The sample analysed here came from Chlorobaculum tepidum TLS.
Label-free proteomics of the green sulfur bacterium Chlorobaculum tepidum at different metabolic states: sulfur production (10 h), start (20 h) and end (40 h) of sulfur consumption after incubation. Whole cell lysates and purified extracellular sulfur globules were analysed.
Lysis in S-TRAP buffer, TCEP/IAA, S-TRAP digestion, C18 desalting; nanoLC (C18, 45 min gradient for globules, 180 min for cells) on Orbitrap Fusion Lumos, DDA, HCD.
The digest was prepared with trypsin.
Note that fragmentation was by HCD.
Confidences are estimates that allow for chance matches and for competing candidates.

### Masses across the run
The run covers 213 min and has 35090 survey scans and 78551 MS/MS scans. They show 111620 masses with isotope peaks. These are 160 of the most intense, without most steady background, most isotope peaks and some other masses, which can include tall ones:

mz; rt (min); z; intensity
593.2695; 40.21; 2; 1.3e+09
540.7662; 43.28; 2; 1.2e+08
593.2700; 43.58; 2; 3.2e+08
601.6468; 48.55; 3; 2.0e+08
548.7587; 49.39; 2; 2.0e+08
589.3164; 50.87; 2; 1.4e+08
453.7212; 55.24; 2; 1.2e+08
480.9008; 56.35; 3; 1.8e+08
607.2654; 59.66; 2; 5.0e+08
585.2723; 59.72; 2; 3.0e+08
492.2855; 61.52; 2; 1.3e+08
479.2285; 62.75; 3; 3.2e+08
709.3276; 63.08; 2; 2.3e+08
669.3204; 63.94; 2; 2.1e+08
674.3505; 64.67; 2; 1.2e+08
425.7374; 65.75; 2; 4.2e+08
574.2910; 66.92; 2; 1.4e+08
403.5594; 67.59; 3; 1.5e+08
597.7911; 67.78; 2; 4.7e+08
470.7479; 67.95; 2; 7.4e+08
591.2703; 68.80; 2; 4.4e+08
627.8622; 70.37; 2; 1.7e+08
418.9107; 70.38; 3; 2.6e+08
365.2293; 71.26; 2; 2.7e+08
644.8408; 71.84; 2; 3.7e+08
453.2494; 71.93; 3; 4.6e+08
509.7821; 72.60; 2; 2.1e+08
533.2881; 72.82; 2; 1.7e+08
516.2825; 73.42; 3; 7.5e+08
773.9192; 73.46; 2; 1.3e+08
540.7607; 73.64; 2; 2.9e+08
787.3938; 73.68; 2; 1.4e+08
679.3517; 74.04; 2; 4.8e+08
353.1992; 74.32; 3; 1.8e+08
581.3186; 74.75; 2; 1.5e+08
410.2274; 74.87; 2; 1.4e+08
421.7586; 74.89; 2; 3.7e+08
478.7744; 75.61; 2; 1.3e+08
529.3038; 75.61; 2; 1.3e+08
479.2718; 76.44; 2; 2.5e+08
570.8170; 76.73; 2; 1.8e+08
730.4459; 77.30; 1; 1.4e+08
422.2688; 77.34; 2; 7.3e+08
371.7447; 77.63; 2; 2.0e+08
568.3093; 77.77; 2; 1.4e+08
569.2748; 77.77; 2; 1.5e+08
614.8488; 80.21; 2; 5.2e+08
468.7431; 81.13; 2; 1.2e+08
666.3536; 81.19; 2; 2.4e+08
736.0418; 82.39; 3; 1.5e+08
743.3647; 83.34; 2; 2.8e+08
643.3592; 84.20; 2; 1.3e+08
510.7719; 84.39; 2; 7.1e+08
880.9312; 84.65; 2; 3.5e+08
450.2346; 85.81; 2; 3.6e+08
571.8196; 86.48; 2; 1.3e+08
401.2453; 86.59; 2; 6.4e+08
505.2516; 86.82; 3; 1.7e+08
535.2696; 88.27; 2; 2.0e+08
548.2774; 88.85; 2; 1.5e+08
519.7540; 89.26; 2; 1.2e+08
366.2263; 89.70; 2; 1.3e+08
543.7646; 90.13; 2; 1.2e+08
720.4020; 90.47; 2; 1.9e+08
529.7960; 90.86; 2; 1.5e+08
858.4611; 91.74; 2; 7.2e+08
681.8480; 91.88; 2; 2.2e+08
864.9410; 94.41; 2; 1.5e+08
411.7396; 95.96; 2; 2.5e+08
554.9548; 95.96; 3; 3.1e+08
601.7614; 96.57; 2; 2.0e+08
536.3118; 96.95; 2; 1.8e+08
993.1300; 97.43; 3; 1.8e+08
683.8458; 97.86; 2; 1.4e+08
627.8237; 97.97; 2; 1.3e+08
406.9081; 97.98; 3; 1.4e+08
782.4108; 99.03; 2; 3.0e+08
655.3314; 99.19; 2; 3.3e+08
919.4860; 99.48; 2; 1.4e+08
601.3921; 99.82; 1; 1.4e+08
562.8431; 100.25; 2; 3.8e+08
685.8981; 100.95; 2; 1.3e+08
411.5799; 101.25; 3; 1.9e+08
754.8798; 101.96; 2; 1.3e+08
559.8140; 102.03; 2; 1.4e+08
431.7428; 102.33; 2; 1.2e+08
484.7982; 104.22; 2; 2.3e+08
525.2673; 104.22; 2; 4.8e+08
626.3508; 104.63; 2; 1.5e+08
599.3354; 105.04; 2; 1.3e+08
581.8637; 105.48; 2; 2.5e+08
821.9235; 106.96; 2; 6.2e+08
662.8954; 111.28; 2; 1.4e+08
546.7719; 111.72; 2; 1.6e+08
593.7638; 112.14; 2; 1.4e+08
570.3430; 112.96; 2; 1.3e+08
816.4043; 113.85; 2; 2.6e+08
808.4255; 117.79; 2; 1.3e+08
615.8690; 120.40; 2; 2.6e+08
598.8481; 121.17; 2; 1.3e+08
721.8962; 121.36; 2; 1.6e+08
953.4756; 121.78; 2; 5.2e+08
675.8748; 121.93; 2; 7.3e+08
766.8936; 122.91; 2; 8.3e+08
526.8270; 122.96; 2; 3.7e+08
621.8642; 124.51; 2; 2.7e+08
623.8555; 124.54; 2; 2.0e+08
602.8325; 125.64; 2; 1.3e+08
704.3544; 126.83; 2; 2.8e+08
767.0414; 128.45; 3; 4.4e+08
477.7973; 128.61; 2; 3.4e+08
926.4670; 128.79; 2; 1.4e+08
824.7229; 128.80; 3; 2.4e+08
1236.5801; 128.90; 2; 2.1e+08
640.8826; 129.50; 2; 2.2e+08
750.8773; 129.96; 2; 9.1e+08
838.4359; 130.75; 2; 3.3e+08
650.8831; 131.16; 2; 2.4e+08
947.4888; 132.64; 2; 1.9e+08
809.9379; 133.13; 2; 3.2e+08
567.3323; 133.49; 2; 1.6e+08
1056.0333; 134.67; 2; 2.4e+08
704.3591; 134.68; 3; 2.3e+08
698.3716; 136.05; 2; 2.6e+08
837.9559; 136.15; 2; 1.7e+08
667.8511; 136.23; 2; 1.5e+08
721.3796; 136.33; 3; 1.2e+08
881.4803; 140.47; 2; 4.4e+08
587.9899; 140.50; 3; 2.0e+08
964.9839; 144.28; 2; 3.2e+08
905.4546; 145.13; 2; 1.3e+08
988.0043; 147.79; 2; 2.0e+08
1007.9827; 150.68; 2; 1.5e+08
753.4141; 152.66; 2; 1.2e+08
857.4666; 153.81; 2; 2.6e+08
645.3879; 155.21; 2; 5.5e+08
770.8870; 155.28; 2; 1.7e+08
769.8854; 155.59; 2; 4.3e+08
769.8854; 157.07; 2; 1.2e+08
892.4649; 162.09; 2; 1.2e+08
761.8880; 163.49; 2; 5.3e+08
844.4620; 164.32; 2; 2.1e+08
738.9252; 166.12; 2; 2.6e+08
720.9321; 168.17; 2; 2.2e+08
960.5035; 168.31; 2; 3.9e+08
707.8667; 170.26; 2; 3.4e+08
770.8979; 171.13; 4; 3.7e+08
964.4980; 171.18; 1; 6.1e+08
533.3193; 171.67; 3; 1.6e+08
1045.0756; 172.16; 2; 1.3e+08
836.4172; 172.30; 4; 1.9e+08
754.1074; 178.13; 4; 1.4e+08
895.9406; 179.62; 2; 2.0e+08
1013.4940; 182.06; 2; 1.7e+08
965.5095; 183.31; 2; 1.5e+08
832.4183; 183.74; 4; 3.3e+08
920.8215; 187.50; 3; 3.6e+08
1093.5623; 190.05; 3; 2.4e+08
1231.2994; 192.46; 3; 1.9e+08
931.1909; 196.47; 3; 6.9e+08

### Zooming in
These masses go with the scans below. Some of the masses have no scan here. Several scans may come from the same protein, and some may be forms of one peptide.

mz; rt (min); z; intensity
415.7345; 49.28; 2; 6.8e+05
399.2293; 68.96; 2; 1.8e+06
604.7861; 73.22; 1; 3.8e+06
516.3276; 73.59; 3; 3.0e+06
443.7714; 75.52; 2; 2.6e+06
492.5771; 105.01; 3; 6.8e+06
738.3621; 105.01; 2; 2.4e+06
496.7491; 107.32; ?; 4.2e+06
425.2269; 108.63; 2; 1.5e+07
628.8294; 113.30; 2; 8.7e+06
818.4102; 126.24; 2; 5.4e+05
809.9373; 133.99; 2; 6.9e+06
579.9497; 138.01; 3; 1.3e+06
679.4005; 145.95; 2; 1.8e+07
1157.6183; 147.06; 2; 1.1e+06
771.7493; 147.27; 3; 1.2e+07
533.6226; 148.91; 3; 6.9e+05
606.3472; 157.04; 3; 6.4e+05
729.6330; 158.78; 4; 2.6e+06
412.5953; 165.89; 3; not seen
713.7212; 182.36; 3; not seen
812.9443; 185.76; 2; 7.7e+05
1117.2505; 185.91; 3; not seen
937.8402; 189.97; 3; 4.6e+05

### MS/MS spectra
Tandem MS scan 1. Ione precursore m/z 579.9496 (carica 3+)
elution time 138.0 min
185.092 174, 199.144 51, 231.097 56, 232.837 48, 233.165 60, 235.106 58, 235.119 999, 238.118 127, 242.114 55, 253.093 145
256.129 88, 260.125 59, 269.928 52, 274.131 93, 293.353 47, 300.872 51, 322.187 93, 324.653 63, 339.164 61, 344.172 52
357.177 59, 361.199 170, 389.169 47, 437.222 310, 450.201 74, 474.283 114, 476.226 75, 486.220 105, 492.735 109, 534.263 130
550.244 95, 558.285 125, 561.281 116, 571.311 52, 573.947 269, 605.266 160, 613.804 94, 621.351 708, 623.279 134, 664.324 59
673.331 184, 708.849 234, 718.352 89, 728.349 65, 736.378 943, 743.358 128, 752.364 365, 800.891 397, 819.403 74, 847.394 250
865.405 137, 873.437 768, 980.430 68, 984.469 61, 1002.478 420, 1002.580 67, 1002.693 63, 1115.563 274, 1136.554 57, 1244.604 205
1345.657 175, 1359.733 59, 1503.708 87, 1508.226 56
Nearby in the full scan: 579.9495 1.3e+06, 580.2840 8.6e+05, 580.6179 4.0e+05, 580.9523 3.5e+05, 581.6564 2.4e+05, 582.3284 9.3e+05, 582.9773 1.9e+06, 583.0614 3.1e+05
Match: HPSATELEHDFLWR (confidence 0.99)
Assignments: 361.199 is y2 | 474.283 is y3 | 621.351 is y4 | 736.378 is y5 | 873.437 is y6 | 437.222 is y6^2+ | 1115.563 is y8 | 558.285 is y8^2+ | 1244.604 is y9 | 1345.657 is y10 | 673.331 is y10^2+ | 708.849 is y11^2+ | 752.364 is y12^2+ | 800.891 is y13^2+ | 534.263 is y13^3+ | 235.119 is b2 | 623.279 is b6 | 865.405 is b8 | 344.172 is y2-NH3 | 613.804 is y9-H2O^2+ | 664.324 is y10-H2O^2+ | 743.358 is y12-H2O^2+ | 476.226 is b5-H2O | 605.266 is b6-H2O | 718.352 is b7-H2O | 847.394 is b8-H2O | 492.735 is b9-H2O^2+ | 550.244 is b10-H2O^2+ | 573.947 is precursor-H2O^3+ | 185.092 is int PS | 231.097 is int TE | 238.118 is int PSA-H2O | 242.114 is int SAT-H2O | 253.093 is int HD | 256.129 is int PSA | 260.125 is int SAT | 357.177 is int PSAT | 389.169 is int SATE | 486.220 is int PSATE

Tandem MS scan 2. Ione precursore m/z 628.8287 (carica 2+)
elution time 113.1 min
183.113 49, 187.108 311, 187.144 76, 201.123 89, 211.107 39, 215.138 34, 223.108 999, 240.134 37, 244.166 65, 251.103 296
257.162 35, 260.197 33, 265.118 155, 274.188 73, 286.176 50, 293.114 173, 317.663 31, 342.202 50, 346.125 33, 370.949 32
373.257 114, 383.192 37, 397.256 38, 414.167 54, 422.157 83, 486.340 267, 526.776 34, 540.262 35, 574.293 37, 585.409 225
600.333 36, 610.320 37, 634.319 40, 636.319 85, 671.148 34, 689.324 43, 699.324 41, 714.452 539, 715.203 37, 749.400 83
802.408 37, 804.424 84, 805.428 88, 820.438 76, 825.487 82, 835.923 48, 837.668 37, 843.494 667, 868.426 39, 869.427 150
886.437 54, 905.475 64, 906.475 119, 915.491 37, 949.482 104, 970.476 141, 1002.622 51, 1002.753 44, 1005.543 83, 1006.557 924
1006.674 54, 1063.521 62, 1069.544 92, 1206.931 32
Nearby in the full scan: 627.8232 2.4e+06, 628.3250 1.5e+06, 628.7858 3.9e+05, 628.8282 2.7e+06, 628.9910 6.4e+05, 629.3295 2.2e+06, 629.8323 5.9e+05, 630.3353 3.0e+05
Match: SYYEEVLVVR (confidence 0.99)
Assignments: 274.188 is y2 | 373.257 is y3 | 486.340 is y4 | 585.409 is y5 | 714.452 is y6 | 843.494 is y7 | 1006.557 is y8 | 251.103 is b2 | 414.167 is b3 | 257.162 is y2-NH3 | 825.487 is y7-H2O | 223.108 is a2 | 265.118 is int YE-CO | 293.114 is int YE | 342.202 is int EVL | 422.157 is int YEE

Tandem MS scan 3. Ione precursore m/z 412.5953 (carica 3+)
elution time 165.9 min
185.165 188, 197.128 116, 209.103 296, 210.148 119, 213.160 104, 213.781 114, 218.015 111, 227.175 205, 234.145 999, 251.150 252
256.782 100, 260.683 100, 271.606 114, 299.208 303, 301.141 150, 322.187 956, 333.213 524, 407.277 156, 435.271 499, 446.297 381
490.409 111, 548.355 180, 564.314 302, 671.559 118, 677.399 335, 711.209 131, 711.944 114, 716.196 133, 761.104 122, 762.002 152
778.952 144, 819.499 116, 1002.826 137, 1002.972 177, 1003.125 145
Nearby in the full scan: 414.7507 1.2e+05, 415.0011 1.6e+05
Match: IAHLIEILVSK (confidence 0.99)
Assignments: 234.145 is y2 | 333.213 is y3 | 446.297 is y4 | 322.187 is b3 | 435.271 is b4 | 548.355 is b5 | 677.399 is b6 | 407.277 is a4 | 185.165 is int LV-CO | 209.103 is int AH | 213.160 is int LV | 227.175 is int LI | 251.150 is int HL

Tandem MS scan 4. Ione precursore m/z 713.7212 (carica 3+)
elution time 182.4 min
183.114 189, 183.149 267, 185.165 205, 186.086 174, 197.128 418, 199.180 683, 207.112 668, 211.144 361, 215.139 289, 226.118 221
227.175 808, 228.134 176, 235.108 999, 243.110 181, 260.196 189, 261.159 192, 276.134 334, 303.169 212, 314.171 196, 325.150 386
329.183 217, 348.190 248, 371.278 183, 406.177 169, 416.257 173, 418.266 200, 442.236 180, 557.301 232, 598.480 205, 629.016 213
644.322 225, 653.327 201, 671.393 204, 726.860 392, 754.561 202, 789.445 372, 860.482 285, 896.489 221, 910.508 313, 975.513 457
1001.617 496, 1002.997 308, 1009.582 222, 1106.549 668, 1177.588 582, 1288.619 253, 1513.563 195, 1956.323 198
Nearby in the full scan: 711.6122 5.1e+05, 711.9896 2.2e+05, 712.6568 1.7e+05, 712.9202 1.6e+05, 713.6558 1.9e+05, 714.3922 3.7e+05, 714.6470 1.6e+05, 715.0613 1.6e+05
Match: YAILLIFQAMDAAGKDSAIK (confidence 0.99)
Assignments: 260.196 is y2 | 418.266 is y4 | 789.445 is y8 | 860.482 is y9 | 975.513 is y10 | 1106.549 is y11 | 1177.588 is y12 | 653.327 is y13^2+ | 726.860 is y14^2+ | 896.489 is y17^2+ | 235.108 is b2 | 348.190 is b3 | 1288.619 is y13-NH3 | 644.322 is y13-H2O^2+ | 207.112 is a2

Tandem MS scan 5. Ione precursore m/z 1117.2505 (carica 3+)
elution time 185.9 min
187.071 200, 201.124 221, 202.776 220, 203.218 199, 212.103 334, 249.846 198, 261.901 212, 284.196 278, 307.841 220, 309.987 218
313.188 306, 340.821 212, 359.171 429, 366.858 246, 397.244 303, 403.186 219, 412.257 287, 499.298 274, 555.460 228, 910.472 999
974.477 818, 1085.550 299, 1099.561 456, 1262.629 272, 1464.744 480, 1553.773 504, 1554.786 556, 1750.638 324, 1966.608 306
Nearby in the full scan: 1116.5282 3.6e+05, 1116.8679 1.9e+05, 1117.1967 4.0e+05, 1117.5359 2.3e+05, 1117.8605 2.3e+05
Match: VALAGVLAMEPSVLLLDEPTAGLDPQGADAIM(+15.99)R (confidence 0.60)
Assignments: 974.477 is y9 | 1262.629 is y24^2+ | 284.196 is b3 | 412.257 is b5 | 910.472 is y9-CH4SO | 1464.744 is y15-CH4SO

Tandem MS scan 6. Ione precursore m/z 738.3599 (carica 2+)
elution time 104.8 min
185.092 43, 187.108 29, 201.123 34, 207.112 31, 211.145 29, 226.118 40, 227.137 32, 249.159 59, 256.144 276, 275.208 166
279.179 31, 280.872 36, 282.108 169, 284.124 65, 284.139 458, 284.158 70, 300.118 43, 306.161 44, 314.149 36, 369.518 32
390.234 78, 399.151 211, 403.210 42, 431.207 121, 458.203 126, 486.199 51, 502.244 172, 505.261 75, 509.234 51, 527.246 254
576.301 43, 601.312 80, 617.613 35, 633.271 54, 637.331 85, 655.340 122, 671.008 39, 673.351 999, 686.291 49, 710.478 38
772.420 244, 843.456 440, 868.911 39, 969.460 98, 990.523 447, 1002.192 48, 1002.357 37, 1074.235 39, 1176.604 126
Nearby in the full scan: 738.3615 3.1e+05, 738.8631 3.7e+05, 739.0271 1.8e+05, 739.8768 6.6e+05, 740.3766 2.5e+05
Match: DSPWFAVPADDKK (confidence 0.99)
Assignments: 275.208 is y2 | 390.234 is y3 | 505.261 is y4 | 576.301 is y5 | 673.351 is y6 | 772.420 is y7 | 843.456 is y8 | 990.523 is y9 | 1176.604 is y10 | 637.331 is y11^2+ | 300.118 is b3 | 486.199 is b4 | 633.271 is b5 | 655.340 is y6-H2O | 282.108 is b3-H2O | 686.291 is b6-H2O | 458.203 is a4 | 185.092 is int SP | 256.144 is int PW-CO | 284.124 is int PAD | 284.139 is int PW | 399.151 is int PADD | 431.207 is int PWF | 502.244 is int PWFA | 527.246 is int PADDK | 601.312 is int PWFAV

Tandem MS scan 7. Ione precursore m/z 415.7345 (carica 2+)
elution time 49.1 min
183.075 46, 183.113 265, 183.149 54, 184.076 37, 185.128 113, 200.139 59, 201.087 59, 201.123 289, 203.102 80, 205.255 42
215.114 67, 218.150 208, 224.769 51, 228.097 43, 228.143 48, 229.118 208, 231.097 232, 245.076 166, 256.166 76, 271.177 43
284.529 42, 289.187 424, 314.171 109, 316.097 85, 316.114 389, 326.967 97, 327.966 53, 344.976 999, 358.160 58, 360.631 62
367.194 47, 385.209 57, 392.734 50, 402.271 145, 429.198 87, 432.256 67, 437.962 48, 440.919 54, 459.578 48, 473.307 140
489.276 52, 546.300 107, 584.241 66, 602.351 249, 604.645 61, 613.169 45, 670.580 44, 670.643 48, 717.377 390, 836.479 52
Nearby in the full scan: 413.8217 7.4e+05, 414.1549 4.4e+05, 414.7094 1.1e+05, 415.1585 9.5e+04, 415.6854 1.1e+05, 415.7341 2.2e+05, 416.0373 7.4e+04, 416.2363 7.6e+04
Match: LDEAIAAK (confidence 0.99)
Assignments: 218.150 is y2 | 289.187 is y3 | 402.271 is y4 | 473.307 is y5 | 602.351 is y6 | 717.377 is y7 | 229.118 is b2 | 358.160 is b3 | 429.198 is b4 | 200.139 is y2-H2O | 271.177 is y3-H2O | 201.123 is a2 | 256.166 is int AIA | 314.171 is int EAI | 316.114 is int DEA | 385.209 is int EAIA

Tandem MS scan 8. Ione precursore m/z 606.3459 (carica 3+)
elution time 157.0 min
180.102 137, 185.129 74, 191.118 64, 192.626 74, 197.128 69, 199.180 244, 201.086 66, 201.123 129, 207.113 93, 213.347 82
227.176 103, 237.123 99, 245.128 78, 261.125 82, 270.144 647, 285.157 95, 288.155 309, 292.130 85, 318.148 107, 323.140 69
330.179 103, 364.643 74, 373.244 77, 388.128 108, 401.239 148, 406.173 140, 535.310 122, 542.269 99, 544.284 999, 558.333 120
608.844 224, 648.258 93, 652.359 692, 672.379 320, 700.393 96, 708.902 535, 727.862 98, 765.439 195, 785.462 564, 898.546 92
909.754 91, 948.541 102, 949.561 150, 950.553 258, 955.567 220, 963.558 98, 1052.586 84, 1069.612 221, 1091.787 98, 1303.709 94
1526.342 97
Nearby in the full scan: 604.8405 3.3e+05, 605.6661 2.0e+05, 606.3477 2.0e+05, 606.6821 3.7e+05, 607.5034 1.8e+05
Match: SSLLLSFNGILKPQSGR (confidence 0.99)
Assignments: 544.284 is y5 | 672.379 is y6 | 785.462 is y7 | 898.546 is y8 | 955.567 is y9 | 1069.612 is y10 | 535.310 is y10^2+ | 608.844 is y11^2+ | 1303.709 is y12 | 652.359 is y12^2+ | 708.902 is y13^2+ | 765.439 is y14^2+ | 288.155 is b3 | 401.239 is b4 | 1052.586 is y10-NH3 | 700.393 is y13-NH3^2+ | 270.144 is b3-H2O | 373.244 is a4 | 199.180 is int LL-CO | 201.123 is int SL | 227.176 is int LL | 285.157 is int NGI | 406.173 is int SFNG

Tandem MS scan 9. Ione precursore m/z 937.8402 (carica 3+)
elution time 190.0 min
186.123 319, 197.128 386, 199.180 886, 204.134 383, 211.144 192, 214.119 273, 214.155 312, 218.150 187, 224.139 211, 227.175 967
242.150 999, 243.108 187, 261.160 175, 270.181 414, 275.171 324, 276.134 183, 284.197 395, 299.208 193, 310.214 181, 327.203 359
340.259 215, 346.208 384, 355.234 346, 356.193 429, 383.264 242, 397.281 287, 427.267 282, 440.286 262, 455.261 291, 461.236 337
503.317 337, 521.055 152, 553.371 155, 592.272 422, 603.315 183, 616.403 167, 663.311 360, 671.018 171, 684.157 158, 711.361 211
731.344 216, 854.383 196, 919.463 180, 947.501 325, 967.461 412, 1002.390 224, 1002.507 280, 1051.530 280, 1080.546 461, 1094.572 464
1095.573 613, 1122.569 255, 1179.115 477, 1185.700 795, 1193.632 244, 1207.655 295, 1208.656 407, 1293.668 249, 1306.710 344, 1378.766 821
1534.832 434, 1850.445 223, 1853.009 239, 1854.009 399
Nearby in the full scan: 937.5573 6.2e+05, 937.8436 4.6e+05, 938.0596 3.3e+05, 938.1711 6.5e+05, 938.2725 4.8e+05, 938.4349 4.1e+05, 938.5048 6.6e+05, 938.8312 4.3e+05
Match: LQNVLYADNRYAILLIFQAMDAAGK (confidence 0.90)
Assignments: 204.134 is y2 | 275.171 is y3 | 346.208 is y4 | 461.236 is y5 | 592.272 is y6 | 663.311 is y7 | 1051.530 is y10 | 1122.569 is y20^2+ | 1179.115 is y21^2+ | 242.150 is b2 | 356.193 is b3 | 455.261 is b4 | 711.361 is b12^2+ | 186.123 is y2-H2O | 224.139 is b2-H2O | 214.155 is a2 | 427.267 is a4 | 327.203 is int NVL
Likely interfering peptide: LIIGVGLLFTDDITAIAK (2+), giving 218.150 is y2 | 227.175 is b2 | 340.259 is b3 | 397.281 is b4 | 503.317 is y5 | 553.371 is b6 | 616.403 is y6 | 947.501 is y9 | 1094.572 is y10 | 1207.655 is y11

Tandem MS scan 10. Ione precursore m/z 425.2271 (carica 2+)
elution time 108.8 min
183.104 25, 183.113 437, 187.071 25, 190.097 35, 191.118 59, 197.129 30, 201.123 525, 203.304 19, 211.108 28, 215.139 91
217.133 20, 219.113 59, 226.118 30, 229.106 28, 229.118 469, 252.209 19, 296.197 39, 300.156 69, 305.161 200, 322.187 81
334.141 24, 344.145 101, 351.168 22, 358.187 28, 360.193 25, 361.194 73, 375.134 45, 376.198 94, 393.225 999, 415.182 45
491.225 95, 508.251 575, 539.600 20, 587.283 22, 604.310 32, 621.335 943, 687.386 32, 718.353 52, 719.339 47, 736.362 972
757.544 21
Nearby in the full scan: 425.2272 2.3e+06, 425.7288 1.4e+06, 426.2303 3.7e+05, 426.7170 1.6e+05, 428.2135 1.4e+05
Match: LDLDAFR (confidence 0.99)
Assignments: 322.187 is y2 | 393.225 is y3 | 508.251 is y4 | 621.335 is y5 | 736.362 is y6 | 229.118 is b2 | 305.161 is y2-NH3 | 376.198 is y3-NH3 | 491.225 is y4-NH3 | 604.310 is y5-NH3 | 718.353 is y6-H2O | 719.339 is y6-NH3 | 211.108 is b2-H2O | 201.123 is a2 | 187.071 is int DA | 191.118 is int AF-CO | 219.113 is int AF | 300.156 is int LDA | 334.141 is int DAF | 344.145 is int DLD | 415.182 is int DLDA

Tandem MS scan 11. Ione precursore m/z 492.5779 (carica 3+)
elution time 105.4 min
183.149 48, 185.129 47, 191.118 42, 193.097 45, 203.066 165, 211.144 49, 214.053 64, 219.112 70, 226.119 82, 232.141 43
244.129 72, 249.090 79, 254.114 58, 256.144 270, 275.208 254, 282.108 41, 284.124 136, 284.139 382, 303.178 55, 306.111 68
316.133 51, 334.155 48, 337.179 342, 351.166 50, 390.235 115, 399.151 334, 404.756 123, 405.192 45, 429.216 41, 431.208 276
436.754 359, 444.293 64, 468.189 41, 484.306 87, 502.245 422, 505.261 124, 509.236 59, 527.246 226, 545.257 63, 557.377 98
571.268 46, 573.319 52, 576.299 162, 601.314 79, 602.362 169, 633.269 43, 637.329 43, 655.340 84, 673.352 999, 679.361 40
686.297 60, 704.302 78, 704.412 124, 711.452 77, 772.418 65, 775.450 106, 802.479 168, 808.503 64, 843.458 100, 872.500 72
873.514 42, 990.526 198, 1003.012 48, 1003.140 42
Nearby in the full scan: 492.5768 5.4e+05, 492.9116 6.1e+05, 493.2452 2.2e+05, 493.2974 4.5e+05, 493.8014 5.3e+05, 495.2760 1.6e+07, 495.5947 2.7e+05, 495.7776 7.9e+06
The same neutral mass as scan 6, in a different charge state. Recurring here: that scan's y3, y4, y5, y6, y7, y8, y9 and y11^2+.
Match: DSPWFAVPADDKK (confidence 0.99)
Assignments: 275.208 is y2 | 390.235 is y3 | 505.261 is y4 | 576.299 is y5 | 673.352 is y6 | 337.179 is y6^2+ | 772.418 is y7 | 843.458 is y8 | 990.526 is y9 | 637.329 is y11^2+ | 203.066 is b2 | 633.269 is b5 | 704.302 is b6 | 244.129 is y4-H2O^2+ | 655.340 is y6-H2O | 282.108 is b3-H2O | 468.189 is b4-H2O | 686.297 is b6-H2O | 284.124 is int PAD | 399.151 is int PADD | 405.192 is int WFA | 431.208 is int PWF | 502.245 is int PWFA | 527.246 is int PADDK | 601.314 is int PWFAV

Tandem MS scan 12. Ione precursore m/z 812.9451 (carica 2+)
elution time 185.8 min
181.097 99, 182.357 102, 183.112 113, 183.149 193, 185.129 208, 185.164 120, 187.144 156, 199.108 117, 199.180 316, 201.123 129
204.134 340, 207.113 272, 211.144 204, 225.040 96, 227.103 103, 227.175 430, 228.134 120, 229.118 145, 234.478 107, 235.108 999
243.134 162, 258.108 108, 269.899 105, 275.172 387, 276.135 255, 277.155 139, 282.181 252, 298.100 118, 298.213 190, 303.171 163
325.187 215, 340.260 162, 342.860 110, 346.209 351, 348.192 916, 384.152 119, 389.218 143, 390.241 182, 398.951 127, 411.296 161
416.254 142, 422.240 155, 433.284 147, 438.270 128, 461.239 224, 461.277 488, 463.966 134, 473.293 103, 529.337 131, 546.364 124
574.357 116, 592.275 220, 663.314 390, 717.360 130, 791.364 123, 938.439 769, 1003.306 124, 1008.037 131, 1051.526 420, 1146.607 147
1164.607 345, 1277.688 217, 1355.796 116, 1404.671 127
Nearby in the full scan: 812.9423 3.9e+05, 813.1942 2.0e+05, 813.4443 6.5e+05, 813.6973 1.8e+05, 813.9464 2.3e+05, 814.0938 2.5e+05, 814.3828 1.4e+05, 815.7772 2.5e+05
Relative to scan 4, the neutral mass is about 514.27 Da lighter. Shared peaks include that scan's b2 and b3. Shifted by that mass: scan 4's y8 to 275.172 (y3 here), y9 to 346.209 (y4 here), y10 to 461.239 (y5 here), y11 to 592.275 (y6 here), y12 to 663.314 (y7 here).
Match: YAILLIFQAMDAAGK (confidence 0.99)
Assignments: 204.134 is y2 | 275.172 is y3 | 346.209 is y4 | 461.239 is y5 | 592.275 is y6 | 663.314 is y7 | 791.364 is y8 | 938.439 is y9 | 1051.526 is y10 | 1164.607 is y11 | 1277.688 is y12 | 235.108 is b2 | 348.192 is b3 | 461.277 is b4 | 574.357 is b5 | 1146.607 is y11-H2O | 207.113 is a2 | 433.284 is a4 | 546.364 is a5 | 185.129 is int AI | 199.180 is int IL-CO | 227.175 is int IL | 258.108 is int DAA | 276.135 is int FQ | 298.213 is int AIL | 340.260 is int ILL | 389.218 is int IFQ | 411.296 is int AILL

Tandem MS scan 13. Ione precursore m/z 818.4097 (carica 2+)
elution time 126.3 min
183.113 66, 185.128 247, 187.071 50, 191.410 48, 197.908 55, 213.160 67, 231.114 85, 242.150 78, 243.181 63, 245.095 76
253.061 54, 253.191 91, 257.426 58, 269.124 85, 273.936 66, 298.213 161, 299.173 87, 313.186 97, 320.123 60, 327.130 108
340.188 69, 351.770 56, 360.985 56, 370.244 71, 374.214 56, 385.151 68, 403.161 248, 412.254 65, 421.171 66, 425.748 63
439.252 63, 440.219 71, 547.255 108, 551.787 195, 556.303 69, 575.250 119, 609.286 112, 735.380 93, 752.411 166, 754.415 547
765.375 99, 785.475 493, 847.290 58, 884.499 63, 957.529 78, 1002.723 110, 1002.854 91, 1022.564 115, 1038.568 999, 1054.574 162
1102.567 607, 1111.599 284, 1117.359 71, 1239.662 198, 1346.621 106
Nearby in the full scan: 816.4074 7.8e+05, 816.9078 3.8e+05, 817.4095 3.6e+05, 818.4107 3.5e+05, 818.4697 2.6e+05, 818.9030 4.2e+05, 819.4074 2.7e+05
Match: DGFTLPGNVM(+15.99)TIGAAR (confidence 0.90)
Assignments: 374.214 is y4 | 735.380 is y7 | 1102.567 is y11 | 551.787 is y11^2+ | 320.123 is b3 | 421.171 is b4 | 1038.568 is y11-CH4SO | 403.161 is b4-H2O
Likely interfering peptide: IAIVGAGPGDPELVTVK (2+), giving 185.128 is b2 | 298.213 is b3 | 785.475 is y7 | 957.529 is y9 | 1054.574 is y10 | 1111.599 is y11 | 1239.662 is y13

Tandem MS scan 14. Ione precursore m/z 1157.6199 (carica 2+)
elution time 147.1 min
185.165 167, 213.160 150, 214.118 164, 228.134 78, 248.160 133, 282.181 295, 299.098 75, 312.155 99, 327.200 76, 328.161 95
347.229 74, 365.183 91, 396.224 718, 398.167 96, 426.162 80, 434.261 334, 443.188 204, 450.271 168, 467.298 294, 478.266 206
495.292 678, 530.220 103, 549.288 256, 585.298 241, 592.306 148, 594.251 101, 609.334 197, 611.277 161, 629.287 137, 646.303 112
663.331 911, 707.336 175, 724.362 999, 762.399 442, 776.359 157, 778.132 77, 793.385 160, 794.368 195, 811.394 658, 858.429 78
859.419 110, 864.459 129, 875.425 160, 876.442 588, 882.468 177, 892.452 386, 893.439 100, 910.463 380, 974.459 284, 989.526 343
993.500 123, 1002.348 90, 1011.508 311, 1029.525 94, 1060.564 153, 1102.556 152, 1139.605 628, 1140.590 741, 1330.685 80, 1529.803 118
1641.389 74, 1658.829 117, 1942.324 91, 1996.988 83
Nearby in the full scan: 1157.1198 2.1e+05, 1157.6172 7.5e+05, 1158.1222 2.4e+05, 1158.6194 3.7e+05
Match: IVLDTLESLNLKYPEPSPER via the M+1 peak (confidence 0.90)
Assignments: 585.298 is y5 | 811.394 is y7 | 974.459 is y8 | 1102.556 is y9 | 1529.803 is y13 | 1658.829 is y14 | 213.160 is b2 | 793.385 is y7-H2O | 794.368 is y7-NH3 | 185.165 is a2

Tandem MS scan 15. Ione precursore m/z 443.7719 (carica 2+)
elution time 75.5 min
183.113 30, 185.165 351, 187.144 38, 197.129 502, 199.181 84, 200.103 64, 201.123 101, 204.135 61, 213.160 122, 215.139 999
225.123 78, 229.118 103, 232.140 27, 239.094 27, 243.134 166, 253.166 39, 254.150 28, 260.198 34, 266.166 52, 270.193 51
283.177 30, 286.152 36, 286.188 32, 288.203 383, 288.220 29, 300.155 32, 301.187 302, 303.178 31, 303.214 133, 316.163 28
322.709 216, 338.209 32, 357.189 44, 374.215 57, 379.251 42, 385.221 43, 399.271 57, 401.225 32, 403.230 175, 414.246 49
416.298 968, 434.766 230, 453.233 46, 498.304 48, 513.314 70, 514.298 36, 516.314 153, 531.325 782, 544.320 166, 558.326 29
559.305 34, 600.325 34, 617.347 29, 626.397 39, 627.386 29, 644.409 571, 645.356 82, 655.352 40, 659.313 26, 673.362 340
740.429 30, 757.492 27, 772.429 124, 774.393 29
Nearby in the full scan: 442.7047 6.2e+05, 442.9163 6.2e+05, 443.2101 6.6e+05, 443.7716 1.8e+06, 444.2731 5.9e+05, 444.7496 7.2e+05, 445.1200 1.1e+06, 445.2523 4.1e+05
Match: ELLDIRK (confidence 0.99)
Assignments: 303.214 is y2 | 416.298 is y3 | 531.325 is y4 | 266.166 is y4^2+ | 644.409 is y5 | 322.709 is y5^2+ | 757.492 is y6 | 379.251 is y6^2+ | 243.134 is b2 | 740.429 is b6 | 286.188 is y2-NH3 | 399.271 is y3-NH3 | 513.314 is y4-H2O | 514.298 is y4-NH3 | 626.397 is y5-H2O | 627.386 is y5-NH3 | 225.123 is b2-H2O | 338.209 is b3-H2O | 453.233 is b4-H2O | 215.139 is a2 | 434.766 is precursor-H2O^2+ | 201.123 is int LD-CO | 229.118 is int LD | 270.193 is int IR | 385.221 is int DIR | 498.304 is int LDIR

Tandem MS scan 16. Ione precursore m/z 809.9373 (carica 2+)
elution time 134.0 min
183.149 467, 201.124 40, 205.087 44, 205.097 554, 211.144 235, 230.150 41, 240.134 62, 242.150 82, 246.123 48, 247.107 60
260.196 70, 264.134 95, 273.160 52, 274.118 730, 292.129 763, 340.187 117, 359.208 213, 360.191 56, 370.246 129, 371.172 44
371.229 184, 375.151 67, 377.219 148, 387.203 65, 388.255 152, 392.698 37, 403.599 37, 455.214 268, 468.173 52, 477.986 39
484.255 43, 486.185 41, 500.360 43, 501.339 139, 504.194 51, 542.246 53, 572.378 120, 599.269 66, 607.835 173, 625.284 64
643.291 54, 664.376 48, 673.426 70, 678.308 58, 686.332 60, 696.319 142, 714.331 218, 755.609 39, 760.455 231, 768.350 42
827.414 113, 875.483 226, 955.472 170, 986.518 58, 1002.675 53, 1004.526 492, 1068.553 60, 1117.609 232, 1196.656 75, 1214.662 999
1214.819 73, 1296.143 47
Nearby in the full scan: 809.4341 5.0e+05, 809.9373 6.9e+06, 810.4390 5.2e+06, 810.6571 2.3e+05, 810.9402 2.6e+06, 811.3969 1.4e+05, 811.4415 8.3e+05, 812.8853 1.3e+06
Match: FGSLPIEDSTAIQIK (confidence 0.99)
Assignments: 260.196 is y2 | 388.255 is y3 | 501.339 is y4 | 572.378 is y5 | 673.426 is y6 | 760.455 is y7 | 875.483 is y8 | 1004.526 is y9 | 1117.609 is y10 | 1214.662 is y11 | 607.835 is y11^2+ | 664.376 is y12^2+ | 205.097 is b2 | 292.129 is b3 | 370.246 is y3-H2O | 371.229 is y3-NH3 | 986.518 is y9-H2O | 1196.656 is y11-H2O | 274.118 is b3-H2O | 387.203 is b4-H2O | 484.255 is b5-H2O | 264.134 is a3 | 183.149 is int LP-CO | 201.124 is int SL | 211.144 is int LP | 242.150 is int IQ | 340.187 is int PIE | 375.151 is int DSTA | 455.214 is int PIED | 542.246 is int PIEDS | 643.291 is int PIEDST

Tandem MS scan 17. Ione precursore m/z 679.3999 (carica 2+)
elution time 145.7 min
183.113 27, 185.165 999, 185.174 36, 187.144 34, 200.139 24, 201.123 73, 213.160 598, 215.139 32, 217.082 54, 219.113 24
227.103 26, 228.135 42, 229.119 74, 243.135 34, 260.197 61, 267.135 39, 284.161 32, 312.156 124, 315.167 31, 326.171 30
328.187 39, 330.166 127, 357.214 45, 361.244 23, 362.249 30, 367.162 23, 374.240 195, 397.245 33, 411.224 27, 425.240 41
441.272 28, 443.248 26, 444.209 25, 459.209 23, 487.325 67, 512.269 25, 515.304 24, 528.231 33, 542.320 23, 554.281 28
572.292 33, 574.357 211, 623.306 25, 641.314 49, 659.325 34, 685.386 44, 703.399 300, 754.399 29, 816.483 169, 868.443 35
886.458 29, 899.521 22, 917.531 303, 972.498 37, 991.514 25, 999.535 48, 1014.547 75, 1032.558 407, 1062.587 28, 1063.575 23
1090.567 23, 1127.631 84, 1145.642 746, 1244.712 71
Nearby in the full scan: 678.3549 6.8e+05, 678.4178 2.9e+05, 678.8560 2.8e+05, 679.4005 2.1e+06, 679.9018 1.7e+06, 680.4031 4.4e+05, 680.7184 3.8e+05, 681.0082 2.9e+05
Match: IVLDTLESLNLK (confidence 0.99)
Assignments: 260.197 is y2 | 374.240 is y3 | 487.325 is y4 | 574.357 is y5 | 703.399 is y6 | 816.483 is y7 | 917.531 is y8 | 1032.558 is y9 | 1145.642 is y10 | 1244.712 is y11 | 213.160 is b2 | 441.272 is b4 | 542.320 is b5 | 357.214 is y3-NH3 | 685.386 is y6-H2O | 899.521 is y8-H2O | 1014.547 is y9-H2O | 1127.631 is y10-H2O | 185.165 is a2 | 183.113 is int SL-H2O | 187.144 is int TL-CO | 200.139 is int LN-CO | 201.123 is int SL | 215.139 is int TL | 217.082 is int DT | 228.135 is int LN | 229.119 is int LD | 243.135 is int LE | 312.156 is int LDT-H2O | 315.167 is int SLN | 328.187 is int VLD | 330.166 is int LDT | 443.248 is int LDTL | 444.209 is int ESLN | 459.209 is int DTLE

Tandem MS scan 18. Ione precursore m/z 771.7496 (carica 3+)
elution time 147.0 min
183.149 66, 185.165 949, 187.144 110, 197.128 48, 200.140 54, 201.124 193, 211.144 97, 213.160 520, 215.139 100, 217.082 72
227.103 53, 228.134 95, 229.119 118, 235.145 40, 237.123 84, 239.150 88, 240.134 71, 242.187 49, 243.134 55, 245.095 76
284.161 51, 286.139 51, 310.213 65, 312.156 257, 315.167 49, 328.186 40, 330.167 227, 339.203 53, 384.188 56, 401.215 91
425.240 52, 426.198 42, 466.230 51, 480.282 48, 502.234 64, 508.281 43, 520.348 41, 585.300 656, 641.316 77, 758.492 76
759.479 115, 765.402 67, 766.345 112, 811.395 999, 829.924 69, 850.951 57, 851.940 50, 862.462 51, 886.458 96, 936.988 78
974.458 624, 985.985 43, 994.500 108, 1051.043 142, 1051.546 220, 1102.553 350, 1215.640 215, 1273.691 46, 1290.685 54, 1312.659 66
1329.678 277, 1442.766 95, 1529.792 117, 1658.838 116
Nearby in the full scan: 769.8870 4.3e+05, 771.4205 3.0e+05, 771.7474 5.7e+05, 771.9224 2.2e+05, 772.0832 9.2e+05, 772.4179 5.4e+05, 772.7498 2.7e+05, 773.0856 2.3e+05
Against scan 17, this peptide measures about 955.44 Da heavier. Shared peaks include scan 17's b2. Shifted by that mass: that scan's y2 to 1215.640 (y10 here), y3 to 1329.678 (y11 here), y4 to 1442.766 (y12 here), y5 to 1529.792 (y13 here), y6 to 1658.838 (y14 here).
Match: IVLDTLESLNLKYPEPSPER (confidence 0.99)
Assignments: 401.215 is y3 | 585.300 is y5 | 811.395 is y7 | 974.458 is y8 | 1102.553 is y9 | 1215.640 is y10 | 1329.678 is y11 | 1442.766 is y12 | 1529.792 is y13 | 765.402 is y13^2+ | 1658.838 is y14 | 829.924 is y14^2+ | 886.458 is y15^2+ | 936.988 is y16^2+ | 994.500 is y17^2+ | 1051.043 is y18^2+ | 213.160 is b2 | 384.188 is y3-NH3 | 1312.659 is y11-NH3 | 985.985 is y17-NH3^2+ | 185.165 is a2 | 187.144 is int TL-CO | 197.128 is int TL-H2O | 200.140 is int LN-CO | 201.124 is int SL | 215.139 is int TL | 217.082 is int DT | 227.103 is int PE | 228.134 is int LN | 229.119 is int LD | 242.187 is int LK | 243.134 is int LE | 312.156 is int LDT-H2O | 315.167 is int SLN | 328.186 is int VLD | 330.167 is int LDT | 1051.546 is y18^2+ M+1

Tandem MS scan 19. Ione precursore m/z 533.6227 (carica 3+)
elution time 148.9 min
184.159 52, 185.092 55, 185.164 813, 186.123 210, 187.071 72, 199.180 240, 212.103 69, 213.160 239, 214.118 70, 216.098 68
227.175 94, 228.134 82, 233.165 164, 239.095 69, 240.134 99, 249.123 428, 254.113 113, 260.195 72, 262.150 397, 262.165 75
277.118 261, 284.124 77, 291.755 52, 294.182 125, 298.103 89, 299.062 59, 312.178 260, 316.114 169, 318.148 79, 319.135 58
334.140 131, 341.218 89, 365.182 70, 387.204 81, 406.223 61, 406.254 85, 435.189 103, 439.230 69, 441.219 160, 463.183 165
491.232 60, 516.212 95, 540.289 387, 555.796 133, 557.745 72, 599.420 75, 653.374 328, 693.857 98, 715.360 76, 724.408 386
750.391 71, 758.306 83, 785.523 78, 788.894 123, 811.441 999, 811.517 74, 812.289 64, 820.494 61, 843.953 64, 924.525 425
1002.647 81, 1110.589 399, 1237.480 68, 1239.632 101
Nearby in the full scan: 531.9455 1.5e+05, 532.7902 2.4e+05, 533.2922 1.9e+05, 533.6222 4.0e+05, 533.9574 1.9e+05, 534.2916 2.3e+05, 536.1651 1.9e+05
Match: VLFEGEISAIVEHR (confidence 0.99)
Assignments: 312.178 is y2 | 441.219 is y3 | 540.289 is y4 | 653.374 is y5 | 724.408 is y6 | 811.441 is y7 | 406.223 is y7^2+ | 924.525 is y8 | 1110.589 is y10 | 555.796 is y10^2+ | 1239.632 is y11 | 693.857 is y12^2+ | 750.391 is y13^2+ | 213.160 is b2 | 185.164 is a2 | 187.071 is int EG | 249.123 is int FE-CO | 277.118 is int FE | 298.103 is int EGE-H2O | 316.114 is int EGE | 334.140 is int FEG | 463.183 is int FEGE

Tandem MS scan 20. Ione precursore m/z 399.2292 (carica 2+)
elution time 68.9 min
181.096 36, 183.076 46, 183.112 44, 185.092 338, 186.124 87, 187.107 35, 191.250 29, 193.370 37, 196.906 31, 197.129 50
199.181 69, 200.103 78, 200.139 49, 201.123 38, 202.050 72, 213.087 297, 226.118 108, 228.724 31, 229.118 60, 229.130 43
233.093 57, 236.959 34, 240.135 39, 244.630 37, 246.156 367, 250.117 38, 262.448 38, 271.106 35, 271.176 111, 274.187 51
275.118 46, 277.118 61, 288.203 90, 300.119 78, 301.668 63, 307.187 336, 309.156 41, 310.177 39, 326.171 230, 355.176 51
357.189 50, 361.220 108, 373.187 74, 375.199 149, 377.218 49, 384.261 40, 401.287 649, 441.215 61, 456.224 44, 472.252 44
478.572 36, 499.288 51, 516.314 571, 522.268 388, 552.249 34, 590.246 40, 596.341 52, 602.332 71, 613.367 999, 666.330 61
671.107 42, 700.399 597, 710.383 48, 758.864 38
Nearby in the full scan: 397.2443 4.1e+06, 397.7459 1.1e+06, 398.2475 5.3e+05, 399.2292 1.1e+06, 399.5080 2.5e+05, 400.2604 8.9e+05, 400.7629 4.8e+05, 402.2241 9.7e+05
Match: PSPDILR (confidence 0.99)
Assignments: 288.203 is y2 | 401.287 is y3 | 516.314 is y4 | 613.367 is y5 | 307.187 is y5^2+ | 700.399 is y6 | 185.092 is b2 | 271.176 is y2-NH3 | 384.261 is y3-NH3 | 499.288 is y4-NH3 | 596.341 is y5-NH3 | 201.123 is int DI-CO | 213.087 is int PD | 229.118 is int DI | 300.119 is int SPD | 326.171 is int PDI

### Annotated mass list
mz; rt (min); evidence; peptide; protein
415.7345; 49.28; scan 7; LDEAIAAK; soxY
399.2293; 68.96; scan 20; PSPDILR; CT0391
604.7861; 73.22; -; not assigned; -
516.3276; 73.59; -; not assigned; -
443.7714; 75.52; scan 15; ELLDIRK; Polyphosphate kinase-2-related domain-containing protein (Q8KDG8)
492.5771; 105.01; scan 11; DSPWFAVPADDKK; Polyphosphate kinase-2-related domain-containing protein (Q8KDG8)
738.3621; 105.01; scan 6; DSPWFAVPADDKK; Polyphosphate kinase-2-related domain-containing protein (Q8KDG8)
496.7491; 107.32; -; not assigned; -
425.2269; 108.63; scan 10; LDLDAFR; Polyphosphate kinase-2-related domain-containing protein (Q8KDG8)
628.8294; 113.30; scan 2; SYYEEVLVVR; Polyphosphate kinase-2-related domain-containing protein (Q8KDG8)
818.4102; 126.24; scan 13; DGFTLPGNVM(+15.99)TIGAAR; CT0391
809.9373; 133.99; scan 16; FGSLPIEDSTAIQIK; soxY
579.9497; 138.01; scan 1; HPSATELEHDFLWR; Polyphosphate kinase-2-related domain-containing protein (Q8KDG8)
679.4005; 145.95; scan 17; IVLDTLESLNLK; Polyphosphate kinase-2-related domain-containing protein (Q8KDG8)
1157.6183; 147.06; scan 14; IVLDTLESLNLKYPEPSPER via the M+1 peak; Polyphosphate kinase-2-related domain-containing protein (Q8KDG8)
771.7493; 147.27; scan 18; IVLDTLESLNLKYPEPSPER; Polyphosphate kinase-2-related domain-containing protein (Q8KDG8)
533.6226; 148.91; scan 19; VLFEGEISAIVEHR; CT0391
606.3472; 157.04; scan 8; SSLLLSFNGILKPQSGR; CT0391
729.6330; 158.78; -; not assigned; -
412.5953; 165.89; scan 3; IAHLIEILVSK; CT0391
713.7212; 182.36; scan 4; YAILLIFQAMDAAGKDSAIK; Polyphosphate kinase-2-related domain-containing protein (Q8KDG8)
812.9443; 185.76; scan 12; YAILLIFQAMDAAGK; Polyphosphate kinase-2-related domain-containing protein (Q8KDG8)
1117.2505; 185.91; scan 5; VALAGVLAMEPSVLLLDEPTAGLDPQGADAIM(+15.99)R (uncertain); CT0391, if the peptide is right
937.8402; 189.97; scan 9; LQNVLYADNRYAILLIFQAMDAAGK; Polyphosphate kinase-2-related domain-containing protein (Q8KDG8)

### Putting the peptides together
- Scans 1, 2, 4, 6, 9, 10, 11, 12, 14, 15, 17 and 18: 10 peptides of Polyphosphate kinase-2-related domain-containing protein (CT1082, Q8KDG8). These scans cover residues 3-9, 49-78, 96-109, 126-135, 236-248, 257-276 and 279-285 of its 294 residues.
- Scans 3, 8, 13, 19 and 20: 5 peptides of Putative ABC transporter ATP-binding protein CT0391 (CT0391, Q8KFD6). These scans cover residues 2-8, 47-63, 221-234 and 247-273 of its 289 residues. Scan 5 may belong here too.
- Scans 7 and 16: 2 peptides of Sulfur oxidation protein SoxY (soxY, Q8KDM9). These scans cover residues 43-65 of its 153 residues.